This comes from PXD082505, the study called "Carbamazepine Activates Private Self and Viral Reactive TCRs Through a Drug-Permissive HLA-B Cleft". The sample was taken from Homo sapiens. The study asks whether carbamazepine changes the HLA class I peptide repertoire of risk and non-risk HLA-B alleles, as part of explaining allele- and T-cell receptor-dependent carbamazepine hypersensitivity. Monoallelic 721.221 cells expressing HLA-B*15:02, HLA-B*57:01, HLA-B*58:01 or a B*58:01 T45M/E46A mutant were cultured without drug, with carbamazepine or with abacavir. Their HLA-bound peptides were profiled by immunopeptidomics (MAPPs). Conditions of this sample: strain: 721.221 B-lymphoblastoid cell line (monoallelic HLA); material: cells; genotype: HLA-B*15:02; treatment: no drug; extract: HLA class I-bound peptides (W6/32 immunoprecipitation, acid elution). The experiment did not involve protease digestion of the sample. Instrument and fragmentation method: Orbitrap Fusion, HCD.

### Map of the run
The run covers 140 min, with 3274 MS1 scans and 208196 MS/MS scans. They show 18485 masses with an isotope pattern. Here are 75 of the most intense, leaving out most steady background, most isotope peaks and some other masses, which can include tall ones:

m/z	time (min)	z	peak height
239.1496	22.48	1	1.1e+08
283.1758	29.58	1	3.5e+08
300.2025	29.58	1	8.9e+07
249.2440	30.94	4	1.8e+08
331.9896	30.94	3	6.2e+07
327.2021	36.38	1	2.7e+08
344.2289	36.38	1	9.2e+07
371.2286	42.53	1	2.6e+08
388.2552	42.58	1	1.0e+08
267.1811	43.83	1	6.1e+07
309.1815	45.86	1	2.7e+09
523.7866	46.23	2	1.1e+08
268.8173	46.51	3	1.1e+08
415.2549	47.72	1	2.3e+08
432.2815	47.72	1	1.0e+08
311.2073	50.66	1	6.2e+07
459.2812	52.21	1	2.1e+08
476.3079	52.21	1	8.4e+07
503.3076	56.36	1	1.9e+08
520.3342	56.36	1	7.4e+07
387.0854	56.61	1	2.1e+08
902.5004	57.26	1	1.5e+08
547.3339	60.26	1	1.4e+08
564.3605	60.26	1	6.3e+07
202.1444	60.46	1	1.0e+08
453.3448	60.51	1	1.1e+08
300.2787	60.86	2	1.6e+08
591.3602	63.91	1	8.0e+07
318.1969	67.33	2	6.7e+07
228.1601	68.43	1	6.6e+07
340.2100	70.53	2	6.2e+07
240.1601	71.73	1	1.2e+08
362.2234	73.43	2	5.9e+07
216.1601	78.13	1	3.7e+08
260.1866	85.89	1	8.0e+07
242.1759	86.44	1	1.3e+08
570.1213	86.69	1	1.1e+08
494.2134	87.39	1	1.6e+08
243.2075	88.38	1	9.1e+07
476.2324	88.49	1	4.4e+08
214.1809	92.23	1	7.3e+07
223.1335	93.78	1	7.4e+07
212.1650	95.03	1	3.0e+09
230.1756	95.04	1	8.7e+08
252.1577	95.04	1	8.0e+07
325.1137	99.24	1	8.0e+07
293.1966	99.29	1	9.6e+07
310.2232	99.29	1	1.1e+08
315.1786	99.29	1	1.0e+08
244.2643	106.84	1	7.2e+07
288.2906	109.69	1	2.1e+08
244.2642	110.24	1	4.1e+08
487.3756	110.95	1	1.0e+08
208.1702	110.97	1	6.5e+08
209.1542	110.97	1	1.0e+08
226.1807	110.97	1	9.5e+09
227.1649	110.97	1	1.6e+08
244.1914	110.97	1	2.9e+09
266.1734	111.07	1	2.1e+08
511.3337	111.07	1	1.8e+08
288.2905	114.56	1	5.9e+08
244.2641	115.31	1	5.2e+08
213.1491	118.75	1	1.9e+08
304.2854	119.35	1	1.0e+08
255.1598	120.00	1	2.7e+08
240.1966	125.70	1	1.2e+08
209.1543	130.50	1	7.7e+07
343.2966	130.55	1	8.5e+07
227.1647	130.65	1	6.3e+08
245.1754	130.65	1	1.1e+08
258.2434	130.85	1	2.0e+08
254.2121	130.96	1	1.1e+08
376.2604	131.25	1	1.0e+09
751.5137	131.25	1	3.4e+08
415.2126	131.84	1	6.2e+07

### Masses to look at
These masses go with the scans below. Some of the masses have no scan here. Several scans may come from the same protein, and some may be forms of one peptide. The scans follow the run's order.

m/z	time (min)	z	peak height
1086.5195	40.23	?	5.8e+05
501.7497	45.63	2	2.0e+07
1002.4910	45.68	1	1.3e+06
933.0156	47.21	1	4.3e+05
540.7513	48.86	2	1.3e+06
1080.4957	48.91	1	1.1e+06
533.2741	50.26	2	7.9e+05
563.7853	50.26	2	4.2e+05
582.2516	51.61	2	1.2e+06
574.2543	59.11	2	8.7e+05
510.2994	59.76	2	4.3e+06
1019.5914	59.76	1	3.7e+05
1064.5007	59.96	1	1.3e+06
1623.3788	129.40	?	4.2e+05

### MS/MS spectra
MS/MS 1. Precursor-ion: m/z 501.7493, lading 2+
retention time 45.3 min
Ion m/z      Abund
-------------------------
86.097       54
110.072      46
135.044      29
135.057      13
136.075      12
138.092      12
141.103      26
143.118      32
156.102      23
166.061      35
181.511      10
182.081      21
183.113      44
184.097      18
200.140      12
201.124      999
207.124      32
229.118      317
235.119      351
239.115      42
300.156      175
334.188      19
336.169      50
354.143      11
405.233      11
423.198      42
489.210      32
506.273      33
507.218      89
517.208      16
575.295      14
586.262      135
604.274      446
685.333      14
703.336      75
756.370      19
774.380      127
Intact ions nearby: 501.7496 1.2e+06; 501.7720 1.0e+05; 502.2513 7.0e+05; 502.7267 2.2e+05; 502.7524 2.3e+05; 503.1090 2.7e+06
Fragment ions: {"y1 +Y": 182.081, "y4 +HTS": 507.218, "y5 +P": 604.274, "y6 +V": 703.336, "y7 +A": 774.380, "b2 +DL": 229.118, "b3 +A": 300.156, "y4-H2O": 489.210, "y5-H2O": 586.262, "y6-H2O": 685.333, "y7-H2O": 756.370, "a2": 201.124, "int PH-CO": 207.124, "int PH": 235.119, "int HT": 239.115, "int VPH": 334.188, "int PHT": 336.169, "int PHTS": 423.198, "Imm-L/I": 86.097, "Imm-H": 110.072, "Imm-Y": 136.075}
Best hit: DLAVPHTSY
Confidence: firm
Other possibilities: none
Protein: THO complex subunit 2 (THOC2, Q8NI27)

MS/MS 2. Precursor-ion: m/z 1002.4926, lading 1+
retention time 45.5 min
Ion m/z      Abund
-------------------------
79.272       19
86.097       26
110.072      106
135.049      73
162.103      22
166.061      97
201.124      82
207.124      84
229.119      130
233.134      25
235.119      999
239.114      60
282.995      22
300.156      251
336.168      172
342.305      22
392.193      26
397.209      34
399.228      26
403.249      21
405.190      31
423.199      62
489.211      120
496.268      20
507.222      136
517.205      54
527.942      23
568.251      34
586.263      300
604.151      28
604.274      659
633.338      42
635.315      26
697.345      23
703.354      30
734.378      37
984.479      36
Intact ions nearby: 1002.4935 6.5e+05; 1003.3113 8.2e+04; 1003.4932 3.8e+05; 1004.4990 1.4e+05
Same neutral mass as scan 1, at another charge and at about the same time. The peaks in common include scan 1's b2, b3, y4 and y5.
Fragment ions: {"y4": 507.222, "y5 +P": 604.274, "y6 +V": 703.354, "b2 +DL": 229.119, "b3 +A": 300.156, "b4 +V": 399.228, "b6 +PH": 633.338, "b7 +T": 734.378, "y4-H2O": 489.211, "y5-H2O": 586.263, "a2": 201.124, "precursor-H2O": 984.479, "int PH-CO": 207.124, "int PH": 235.119, "int HT": 239.114, "int PHT": 336.168, "int PHTS": 423.199, "Imm-L/I": 86.097, "Imm-H": 110.072}
Best hit: DLAVPHTSY
Confidence: firm
Other possibilities: none
Protein: THO complex subunit 2 (THOC2, Q8NI27)

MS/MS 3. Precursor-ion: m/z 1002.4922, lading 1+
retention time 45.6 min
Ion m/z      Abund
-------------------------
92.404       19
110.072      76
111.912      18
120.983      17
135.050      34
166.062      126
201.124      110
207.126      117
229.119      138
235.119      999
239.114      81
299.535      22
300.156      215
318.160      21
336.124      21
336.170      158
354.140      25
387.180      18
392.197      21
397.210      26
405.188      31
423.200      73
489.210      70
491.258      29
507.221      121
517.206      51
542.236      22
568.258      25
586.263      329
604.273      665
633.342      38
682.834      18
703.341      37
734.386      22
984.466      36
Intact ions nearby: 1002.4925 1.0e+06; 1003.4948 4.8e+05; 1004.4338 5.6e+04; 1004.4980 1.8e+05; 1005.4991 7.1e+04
The same precursor as scan 2 and at about the same time. Recurring here: scan 2's b2, b3, b6, b7, y4, y5 and y6.
Fragment ions: {"y4": 507.221, "y5 +P": 604.273, "y6 +V": 703.341, "b2 +DL": 229.119, "b3 +A": 300.156, "b6 +VPH": 633.342, "b7 +T": 734.386, "y4-H2O": 489.210, "y5-H2O": 586.263, "a2": 201.124, "int PH-CO": 207.126, "int PH": 235.119, "int HT": 239.114, "int PHT": 336.170, "int PHTS": 423.200, "Imm-H": 110.072}
Best hit: DLAVPHTSY
Confidence: firm
Other possibilities: none
Protein: THO complex subunit 2 (THOC2, Q8NI27)

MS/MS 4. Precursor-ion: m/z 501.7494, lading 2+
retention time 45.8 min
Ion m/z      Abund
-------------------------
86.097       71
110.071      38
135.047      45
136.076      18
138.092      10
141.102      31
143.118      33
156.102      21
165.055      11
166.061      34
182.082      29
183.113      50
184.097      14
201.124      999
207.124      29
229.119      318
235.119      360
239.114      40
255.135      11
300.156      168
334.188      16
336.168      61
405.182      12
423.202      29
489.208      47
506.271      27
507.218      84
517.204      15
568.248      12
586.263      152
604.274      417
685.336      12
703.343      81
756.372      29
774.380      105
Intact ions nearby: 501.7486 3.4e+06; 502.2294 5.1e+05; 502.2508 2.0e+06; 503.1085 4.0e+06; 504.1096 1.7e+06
Same precursor as scan 1 and at about the same time. The peaks in common include that scan's b2, b3, y1, y4, y5, y6 and y7.
Fragment ions: {"y1 +Y": 182.082, "y4 +HTS": 507.218, "y5 +P": 604.274, "y6 +V": 703.343, "y7 +A": 774.380, "b2 +DL": 229.119, "b3 +A": 300.156, "y4-H2O": 489.208, "y5-H2O": 586.263, "y6-H2O": 685.336, "y7-H2O": 756.372, "a2": 201.124, "int PH-CO": 207.124, "int PH": 235.119, "int HT": 239.114, "int VPH": 334.188, "int PHT": 336.168, "int PHTS": 423.202, "Imm-L/I": 86.097, "Imm-H": 110.071, "Imm-Y": 136.076}
Best hit: DLAVPHTSY
Confidence: firm
Other possibilities: none
Protein: THO complex subunit 2 (THOC2, Q8NI27)

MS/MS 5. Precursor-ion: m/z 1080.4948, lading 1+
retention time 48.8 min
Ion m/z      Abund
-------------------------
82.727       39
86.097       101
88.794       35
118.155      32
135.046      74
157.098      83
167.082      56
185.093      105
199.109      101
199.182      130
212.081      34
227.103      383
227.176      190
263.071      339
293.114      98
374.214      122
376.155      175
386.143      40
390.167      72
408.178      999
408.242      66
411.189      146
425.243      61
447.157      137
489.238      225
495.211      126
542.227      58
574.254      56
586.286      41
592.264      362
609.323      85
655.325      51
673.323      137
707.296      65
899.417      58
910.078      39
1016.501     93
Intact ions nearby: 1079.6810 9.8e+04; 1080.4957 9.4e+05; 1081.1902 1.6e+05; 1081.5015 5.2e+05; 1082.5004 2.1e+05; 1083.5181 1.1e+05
Fragment ions: {"y3 +PEY": 408.178, "y4 +S": 495.211, "y5 +P": 592.264, "y6 +D": 707.296, "b2 +IL": 227.176, "b3 +M(ox)": 374.214, "b4 +D": 489.238, "b5 +P": 586.286, "b6 +S": 673.323, "b8 +PE": 899.417, "y2-H2O": 293.114, "y3-H2O": 390.167, "y5-H2O": 574.254, "b4-CH4SO": 425.243, "b6-CH4SO": 609.323, "a2": 199.182, "precursor-CH4SO": 1016.501, "int PS-CO": 157.098, "int PS-H2O": 167.082, "int PS": 185.093, "int PE-CO": 199.109, "int PE": 227.103, "int M(ox)D": 263.071, "int LM(ox)D": 376.155, "int PSPE": 411.189, "int M(ox)DPS": 447.157, "Imm-L/I": 86.097}
Best hit: ILM(ox)DPSPEY
Confidence: firm
Other possibilities: none
Protein: DNA (cytosine-5)-methyltransferase 1 (DNMT1, P26358)

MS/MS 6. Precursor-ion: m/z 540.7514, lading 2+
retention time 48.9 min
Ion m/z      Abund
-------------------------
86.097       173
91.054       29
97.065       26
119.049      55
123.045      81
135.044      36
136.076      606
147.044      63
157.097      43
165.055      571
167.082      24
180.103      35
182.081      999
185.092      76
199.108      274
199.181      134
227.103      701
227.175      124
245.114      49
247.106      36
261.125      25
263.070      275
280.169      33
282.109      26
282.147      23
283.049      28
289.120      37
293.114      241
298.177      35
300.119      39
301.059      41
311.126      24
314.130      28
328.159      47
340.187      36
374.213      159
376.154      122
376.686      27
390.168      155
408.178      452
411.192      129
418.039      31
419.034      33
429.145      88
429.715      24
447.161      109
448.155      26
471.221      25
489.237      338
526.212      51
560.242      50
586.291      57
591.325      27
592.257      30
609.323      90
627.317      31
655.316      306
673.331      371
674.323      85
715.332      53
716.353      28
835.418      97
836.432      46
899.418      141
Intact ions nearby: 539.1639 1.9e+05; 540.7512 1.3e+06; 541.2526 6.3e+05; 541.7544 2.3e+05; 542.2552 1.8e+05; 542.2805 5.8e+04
The same neutral mass as scan 5, in a different charge state and at about the same time. The peaks in common include scan 5's b2, b3, b4, b5, b6, b8, y3 and y5.
Fragment ions: {"y1 +Y": 182.081, "y2 +E": 311.126, "y3 +P": 408.178, "y5 +PS": 592.257, "b2 +IL": 227.175, "b3 +M(ox)": 374.213, "b4 +D": 489.237, "b5 +P": 586.291, "b6 +S": 673.331, "b8 +PE": 899.418, "y2-H2O": 293.114, "y3-H2O": 390.168, "b4-H2O": 471.221, "b6-CH4SO": 609.323, "b6-H2O": 655.316, "b8-CH4SO": 835.418, "a2": 199.181, "int PS-CO": 157.097, "int PS-H2O": 167.082, "int PS": 185.092, "int PE-CO": 199.108, "int PE": 227.103, "int LM(ox)": 261.125, "int M(ox)D": 263.070, "int DPS-H2O": 282.109, "int PSP": 282.147, "int DPS": 300.119, "int LM(ox)D": 376.154, "Imm-L/I": 86.097, "Imm-Y": 136.076}
Best hit: ILM(ox)DPSPEY
Confidence: firm
Other possibilities: none
Protein: DNA (cytosine-5)-methyltransferase 1 (DNMT1, P26358)

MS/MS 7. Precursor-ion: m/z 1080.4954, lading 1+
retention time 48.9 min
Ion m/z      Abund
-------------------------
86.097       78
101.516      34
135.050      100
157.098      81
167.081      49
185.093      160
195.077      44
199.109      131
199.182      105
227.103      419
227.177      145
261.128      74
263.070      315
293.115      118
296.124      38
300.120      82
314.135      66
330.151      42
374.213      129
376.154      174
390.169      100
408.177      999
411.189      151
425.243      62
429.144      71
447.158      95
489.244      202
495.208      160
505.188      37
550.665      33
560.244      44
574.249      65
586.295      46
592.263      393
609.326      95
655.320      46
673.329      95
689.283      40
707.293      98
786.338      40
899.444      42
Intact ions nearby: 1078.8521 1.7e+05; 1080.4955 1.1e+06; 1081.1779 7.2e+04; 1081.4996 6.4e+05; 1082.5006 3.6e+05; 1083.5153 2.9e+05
Same neutral mass as scan 6, at another charge and at about the same time. The peaks in common include scan 6's b2, b3, b4, b5, b6, y3 and y5.
Fragment ions: {"y3 +PEY": 408.177, "y4 +S": 495.208, "y5 +P": 592.263, "y6 +D": 707.293, "b2 +IL": 227.177, "b3 +M(ox)": 374.213, "b4 +D": 489.244, "b5 +P": 586.295, "b6 +S": 673.329, "y2-H2O": 293.115, "y3-H2O": 390.169, "y5-H2O": 574.249, "y6-H2O": 689.283, "b4-CH4SO": 425.243, "b6-CH4SO": 609.326, "b6-H2O": 655.320, "a2": 199.182, "int PS-CO": 157.098, "int PS-H2O": 167.081, "int PS": 185.093, "int PE-CO": 199.109, "int PE": 227.103, "int LM(ox)": 261.128, "int M(ox)D": 263.070, "int SPE-H2O": 296.124, "int DPS": 300.120, "int SPE": 314.135, "int LM(ox)D": 376.154, "int PSPE": 411.189, "int M(ox)DPS": 447.158, "Imm-L/I": 86.097}
Best hit: ILM(ox)DPSPEY
Confidence: firm
Other possibilities: none
Protein: DNA (cytosine-5)-methyltransferase 1 (DNMT1, P26358)

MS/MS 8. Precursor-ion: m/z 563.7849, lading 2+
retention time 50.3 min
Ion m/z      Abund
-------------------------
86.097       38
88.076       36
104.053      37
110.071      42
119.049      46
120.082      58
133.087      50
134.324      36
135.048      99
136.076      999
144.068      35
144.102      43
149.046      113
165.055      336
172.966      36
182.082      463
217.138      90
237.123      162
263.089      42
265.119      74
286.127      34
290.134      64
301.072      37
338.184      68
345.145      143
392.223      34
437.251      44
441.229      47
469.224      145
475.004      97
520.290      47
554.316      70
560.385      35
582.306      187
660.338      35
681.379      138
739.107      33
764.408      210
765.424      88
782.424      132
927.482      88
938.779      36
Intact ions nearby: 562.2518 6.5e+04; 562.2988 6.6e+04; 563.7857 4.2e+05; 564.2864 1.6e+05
Fragment ions: {"y1 +Y": 182.082, "y2 +Y": 345.145, "b4": 469.224, "b5 +I": 582.306, "b6 +V": 681.379, "b7 +T": 782.424, "b7-H2O": 764.408, "b8-H2O": 927.482, "a2": 217.138, "a4": 441.229, "a5": 554.316, "int TY-CO": 237.123, "int TY": 265.119, "int ISH": 338.184, "int SHIV": 437.251, "Imm-L/I": 86.097, "Imm-M": 104.053, "Imm-H": 110.071, "Imm-Y": 136.076}
Best hit: MISHIVTYY
Confidence: firm
Other possibilities: none
Protein: Cytochrome c oxidase subunit 1 (MT-CO1, P00395)

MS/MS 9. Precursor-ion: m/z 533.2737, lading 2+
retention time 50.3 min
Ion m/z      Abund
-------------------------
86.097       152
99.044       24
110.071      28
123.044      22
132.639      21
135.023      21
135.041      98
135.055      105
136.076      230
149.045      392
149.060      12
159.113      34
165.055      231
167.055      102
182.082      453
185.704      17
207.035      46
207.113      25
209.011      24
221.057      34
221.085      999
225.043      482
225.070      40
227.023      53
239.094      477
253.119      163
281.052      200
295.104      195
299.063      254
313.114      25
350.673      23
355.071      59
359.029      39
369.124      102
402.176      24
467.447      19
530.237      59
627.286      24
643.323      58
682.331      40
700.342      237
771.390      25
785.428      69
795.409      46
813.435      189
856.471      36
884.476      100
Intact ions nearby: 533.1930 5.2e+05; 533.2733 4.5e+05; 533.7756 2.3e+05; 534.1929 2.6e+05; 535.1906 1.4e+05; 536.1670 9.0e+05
Fragment ions: {"y1 +Y": 182.082, "y2 +A": 253.119, "b3 +THY": 402.176, "b4 +Q": 530.237, "b5 +L": 643.323, "b6 +G": 700.342, "b6^2": 350.673, "b7 +L": 813.435, "b8 +A": 884.476, "b6-H2O": 682.331, "b7-H2O": 795.409, "a7": 785.428, "a8": 856.471, "Imm-L/I": 86.097, "Imm-H": 110.071, "Imm-Y": 136.076}
Best hit: THYQLGLAY
Confidence: good
Other possibilities: none
Protein: Nuclear autoantigenic sperm protein (NASP, P49321)

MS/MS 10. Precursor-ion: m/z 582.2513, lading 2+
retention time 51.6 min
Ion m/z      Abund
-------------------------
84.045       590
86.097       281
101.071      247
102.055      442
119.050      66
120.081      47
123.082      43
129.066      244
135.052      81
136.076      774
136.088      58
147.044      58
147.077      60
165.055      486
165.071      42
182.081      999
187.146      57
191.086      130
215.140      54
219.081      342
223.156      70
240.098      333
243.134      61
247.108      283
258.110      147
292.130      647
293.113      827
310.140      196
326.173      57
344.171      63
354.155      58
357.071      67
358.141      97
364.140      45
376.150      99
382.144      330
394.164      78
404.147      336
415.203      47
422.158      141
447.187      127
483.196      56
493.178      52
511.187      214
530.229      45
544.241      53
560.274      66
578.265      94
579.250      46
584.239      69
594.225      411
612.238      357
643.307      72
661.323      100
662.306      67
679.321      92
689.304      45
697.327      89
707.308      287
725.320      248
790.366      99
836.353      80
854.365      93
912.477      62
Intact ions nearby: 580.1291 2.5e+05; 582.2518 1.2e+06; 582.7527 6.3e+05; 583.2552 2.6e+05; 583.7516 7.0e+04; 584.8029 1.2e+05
Fragment ions: {"y1 +Y": 182.081, "y2 +Q": 310.140, "b2 +M(ox)A": 219.081, "b3 +Y": 382.144, "b4 +E": 511.187, "b5 +T": 612.238, "b6 +L": 725.320, "b7 +E": 854.365, "y2-H2O": 292.130, "y2-NH3": 293.113, "y3-NH3": 422.158, "b4-CH4SO": 447.187, "b4-H2O": 493.178, "b5-H2O": 594.225, "b6-CH4SO": 661.323, "b6-H2O": 707.308, "b7-CH4SO": 790.366, "b7-H2O": 836.353, "a2": 191.086, "a4": 483.196, "a5": 584.239, "a6": 697.327, "int TL-CO": 187.146, "int TL": 215.140, "int EQ-H2O": 240.098, "int LE": 243.134, "int EQ": 258.110, "int YET-H2O": 376.150, "int YET": 394.164, "Imm-E-H2O": 84.045, "Imm-L/I": 86.097, "Imm-Q": 101.071, "Imm-E": 102.055, "Imm-Y": 136.076}
Best hit: M(ox)AYETLEQY
Confidence: firm
Other possibilities: none
Protein: Sperm-associated antigen 1 (SPAG1, Q07617)

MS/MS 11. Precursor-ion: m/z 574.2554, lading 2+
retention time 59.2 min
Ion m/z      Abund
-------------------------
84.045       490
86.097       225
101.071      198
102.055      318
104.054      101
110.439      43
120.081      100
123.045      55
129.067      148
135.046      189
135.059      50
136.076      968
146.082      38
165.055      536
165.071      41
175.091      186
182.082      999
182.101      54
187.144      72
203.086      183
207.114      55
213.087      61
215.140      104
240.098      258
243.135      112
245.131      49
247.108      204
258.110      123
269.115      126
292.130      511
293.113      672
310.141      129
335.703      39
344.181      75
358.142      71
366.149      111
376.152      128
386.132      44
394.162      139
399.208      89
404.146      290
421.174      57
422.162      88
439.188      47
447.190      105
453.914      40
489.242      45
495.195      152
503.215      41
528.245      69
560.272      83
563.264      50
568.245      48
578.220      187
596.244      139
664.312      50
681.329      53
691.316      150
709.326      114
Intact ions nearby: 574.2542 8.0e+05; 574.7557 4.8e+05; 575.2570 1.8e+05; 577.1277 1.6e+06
Relative to scan 10, the neutral mass is about 15.99 Da lighter. Recurring here: that scan's y1 and y2. Shifted by that mass: that scan's b2 to 203.086, b3 to 366.149, b4 to 495.195, b5 to 596.244, b6 to 709.326.
Fragment ions: {"y1 +Y": 182.082, "y2 +Q": 310.141, "y3 +E": 439.188, "b2 +MA": 203.086, "b3 +Y": 366.149, "b4 +E": 495.195, "b5 +T": 596.244, "b6 +L": 709.326, "y2-H2O": 292.130, "y2-NH3": 293.113, "y3-H2O": 421.174, "y3-NH3": 422.162, "b6-H2O": 691.316, "a2": 175.091, "a5": 568.245, "a6": 681.329, "int TL-CO": 187.144, "int TL": 215.140, "int EQ-H2O": 240.098, "int LE": 243.135, "int EQ": 258.110, "int ETL": 344.181, "int YET-H2O": 376.152, "int YET": 394.162, "Imm-E-H2O": 84.045, "Imm-L/I": 86.097, "Imm-Q": 101.071, "Imm-E": 102.055, "Imm-M": 104.054, "Imm-Y": 136.076}
Best hit: MAYETLEQY
Confidence: firm
Other possibilities: none
Protein: Sperm-associated antigen 1 (SPAG1, Q07617)

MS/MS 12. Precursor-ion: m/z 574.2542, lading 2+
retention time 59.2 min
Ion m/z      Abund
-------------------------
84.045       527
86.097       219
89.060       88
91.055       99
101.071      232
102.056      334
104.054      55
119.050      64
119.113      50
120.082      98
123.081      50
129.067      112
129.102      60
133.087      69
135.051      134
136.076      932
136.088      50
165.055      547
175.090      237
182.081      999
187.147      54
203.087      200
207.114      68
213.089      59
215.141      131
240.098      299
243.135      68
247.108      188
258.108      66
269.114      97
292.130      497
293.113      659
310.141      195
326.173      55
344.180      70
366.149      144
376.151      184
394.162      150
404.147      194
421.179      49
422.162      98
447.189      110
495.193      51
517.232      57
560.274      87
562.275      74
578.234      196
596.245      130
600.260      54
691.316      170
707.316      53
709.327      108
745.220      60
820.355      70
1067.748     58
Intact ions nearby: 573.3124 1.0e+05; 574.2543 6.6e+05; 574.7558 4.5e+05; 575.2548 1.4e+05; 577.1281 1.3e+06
The same precursor as scan 11 and at about the same time. The peaks in common include that scan's b2, b3, b4, b5, b6, y1 and y2.
Fragment ions: {"y1 +Y": 182.081, "y2 +Q": 310.141, "b2 +MA": 203.087, "b3 +Y": 366.149, "b4 +E": 495.193, "b5 +T": 596.245, "b6 +L": 709.327, "y2-H2O": 292.130, "y2-NH3": 293.113, "y3-H2O": 421.179, "y3-NH3": 422.162, "b5-H2O": 578.234, "b6-H2O": 691.316, "b7-H2O": 820.355, "a2": 175.090, "int TL-CO": 187.147, "int TL": 215.141, "int EQ-H2O": 240.098, "int LE": 243.135, "int EQ": 258.108, "int YET-H2O": 376.151, "int YET": 394.162, "Imm-E-H2O": 84.045, "Imm-L/I": 86.097, "Imm-Q": 101.071, "Imm-E": 102.056, "Imm-M": 104.054, "Imm-Y": 136.076}
Best hit: MAYETLEQY
Confidence: firm
Other possibilities: none
Protein: Sperm-associated antigen 1 (SPAG1, Q07617)

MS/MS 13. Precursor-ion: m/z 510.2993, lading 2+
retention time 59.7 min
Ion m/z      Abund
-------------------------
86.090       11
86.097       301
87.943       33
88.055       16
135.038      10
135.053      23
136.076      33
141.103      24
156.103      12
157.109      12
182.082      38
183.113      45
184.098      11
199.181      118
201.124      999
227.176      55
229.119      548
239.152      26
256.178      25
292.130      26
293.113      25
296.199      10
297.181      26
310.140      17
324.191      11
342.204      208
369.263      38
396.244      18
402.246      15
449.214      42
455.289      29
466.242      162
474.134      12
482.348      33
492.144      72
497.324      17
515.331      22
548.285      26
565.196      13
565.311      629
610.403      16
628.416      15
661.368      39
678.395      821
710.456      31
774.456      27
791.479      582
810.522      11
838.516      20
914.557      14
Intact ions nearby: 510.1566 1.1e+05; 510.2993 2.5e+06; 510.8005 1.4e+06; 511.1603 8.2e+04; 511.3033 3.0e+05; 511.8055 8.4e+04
Fragment ions: {"y1 +Y": 182.082, "y2 +Q": 310.140, "y3 +R": 466.242, "y4 +V": 565.311, "y5 +L": 678.395, "y6 +L": 791.479, "y6^2": 396.244, "b2 +DL": 229.119, "b3 +L": 342.204, "b4 +L": 455.289, "b6 +VR": 710.456, "b7 +Q": 838.516, "y2-H2O": 292.130, "y2-NH3": 293.113, "y3-NH3": 449.214, "y4-NH3": 548.285, "y5-NH3": 661.368, "y6-NH3": 774.456, "b3-H2O": 324.191, "a2": 201.124, "a7": 810.522, "int LL-CO": 199.181, "int LL": 227.176, "int VR": 256.178, "int LVR": 369.263, "int LLVR": 482.348, "int LVRQ": 497.324, "Imm-L/I": 86.097, "Imm-Y": 136.076}
Best hit: DLLLVRQY
Confidence: firm
Other possibilities: none
Protein: DNA mismatch repair protein Msh2 (MSH2, P43246)

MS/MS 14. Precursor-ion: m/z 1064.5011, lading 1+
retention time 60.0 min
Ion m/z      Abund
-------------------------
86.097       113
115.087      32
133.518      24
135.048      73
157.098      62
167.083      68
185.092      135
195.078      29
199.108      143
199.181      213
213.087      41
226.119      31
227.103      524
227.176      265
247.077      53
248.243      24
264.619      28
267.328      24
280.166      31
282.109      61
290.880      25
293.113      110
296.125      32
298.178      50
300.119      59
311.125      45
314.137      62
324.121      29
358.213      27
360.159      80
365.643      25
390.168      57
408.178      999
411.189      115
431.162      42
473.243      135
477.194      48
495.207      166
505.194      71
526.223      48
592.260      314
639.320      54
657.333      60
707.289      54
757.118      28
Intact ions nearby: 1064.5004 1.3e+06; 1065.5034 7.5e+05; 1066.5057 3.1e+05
Compared with scan 5, the neutral mass is about 15.99 Da lighter. Recurring here: scan 5's b2, y3, y4, y5 and y6. Shifted by that mass: scan 5's b3 to 358.213, b4 to 473.243, b6 to 657.333.
Fragment ions: {"y2 +EY": 311.125, "y3 +P": 408.178, "y4 +S": 495.207, "y5 +P": 592.260, "y6 +D": 707.289, "b2 +IL": 227.176, "b3 +M": 358.213, "b4 +D": 473.243, "b6 +PS": 657.333, "y2-H2O": 293.113, "y3-H2O": 390.168, "y4-H2O": 477.194, "b6-H2O": 639.320, "a2": 199.181, "int PS-CO": 157.098, "int PS-H2O": 167.083, "int PS": 185.092, "int PE-CO": 199.108, "int DP": 213.087, "int PE": 227.103, "int MD": 247.077, "int DPS-H2O": 282.109, "int SPE-H2O": 296.125, "int DPS": 300.119, "int SPE": 314.137, "int LMD": 360.159, "int PSPE": 411.189, "int MDPS": 431.162, "Imm-L/I": 86.097}
Best hit: ILMDPSPEY
Confidence: firm
Other possibilities: none
Protein: DNA (cytosine-5)-methyltransferase 1 (DNMT1, P26358)

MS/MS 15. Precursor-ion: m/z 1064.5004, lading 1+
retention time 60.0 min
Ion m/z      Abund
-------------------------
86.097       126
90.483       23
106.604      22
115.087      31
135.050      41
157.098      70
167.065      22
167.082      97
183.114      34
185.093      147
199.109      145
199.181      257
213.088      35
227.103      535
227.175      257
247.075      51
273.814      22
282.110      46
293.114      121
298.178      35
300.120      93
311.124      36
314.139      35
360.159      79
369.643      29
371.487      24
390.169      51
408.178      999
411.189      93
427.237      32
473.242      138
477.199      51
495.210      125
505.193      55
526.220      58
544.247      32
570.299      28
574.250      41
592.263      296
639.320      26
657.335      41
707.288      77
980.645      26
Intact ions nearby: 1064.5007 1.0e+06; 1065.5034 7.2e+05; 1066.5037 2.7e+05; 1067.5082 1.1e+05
The same precursor as scan 14 and at about the same time. Recurring here: scan 14's b2, b4, b6, y2, y3, y4, y5 and y6.
Fragment ions: {"y2 +EY": 311.124, "y3 +P": 408.178, "y4 +S": 495.210, "y5 +P": 592.263, "y6 +D": 707.288, "b2 +IL": 227.175, "b4 +MD": 473.242, "b5 +P": 570.299, "b6 +S": 657.335, "y2-H2O": 293.114, "y3-H2O": 390.169, "y4-H2O": 477.199, "y5-H2O": 574.250, "b6-H2O": 639.320, "a2": 199.181, "int PS-CO": 157.098, "int PS-H2O": 167.082, "int PS": 185.093, "int PE-CO": 199.109, "int DP": 213.088, "int PE": 227.103, "int MD": 247.075, "int DPS-H2O": 282.110, "int DPS": 300.120, "int LMD": 360.159, "int PSPE": 411.189, "Imm-L/I": 86.097}
Best hit: ILMDPSPEY
Confidence: firm
Other possibilities: none
Protein: DNA (cytosine-5)-methyltransferase 1 (DNMT1, P26358)

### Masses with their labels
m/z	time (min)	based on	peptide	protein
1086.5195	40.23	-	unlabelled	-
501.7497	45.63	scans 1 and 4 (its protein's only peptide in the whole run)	DLAVPHTSY	THOC2 (rests on one peptide)
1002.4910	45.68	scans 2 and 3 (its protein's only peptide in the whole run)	DLAVPHTSY	THOC2 (rests on one peptide)
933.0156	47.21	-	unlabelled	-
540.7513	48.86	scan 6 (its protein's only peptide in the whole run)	ILM(ox)DPSPEY	DNMT1 (rests on one peptide)
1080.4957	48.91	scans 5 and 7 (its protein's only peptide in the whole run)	ILM(ox)DPSPEY	DNMT1 (rests on one peptide)
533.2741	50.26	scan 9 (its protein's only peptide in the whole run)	THYQLGLAY	NASP (rests on one peptide)
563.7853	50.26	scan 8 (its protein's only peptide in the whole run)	MISHIVTYY	MT-CO1 (rests on one peptide)
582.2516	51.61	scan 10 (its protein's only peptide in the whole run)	M(ox)AYETLEQY	SPAG1 (rests on one peptide)
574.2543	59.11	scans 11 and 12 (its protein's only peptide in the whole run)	MAYETLEQY	SPAG1 (rests on one peptide)
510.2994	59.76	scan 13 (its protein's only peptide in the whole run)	DLLLVRQY	MSH2 (rests on one peptide)
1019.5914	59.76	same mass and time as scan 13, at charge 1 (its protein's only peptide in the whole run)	DLLLVRQY	MSH2 (rests on one peptide)
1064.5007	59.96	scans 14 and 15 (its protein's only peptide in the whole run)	ILMDPSPEY	DNMT1 (rests on one peptide)
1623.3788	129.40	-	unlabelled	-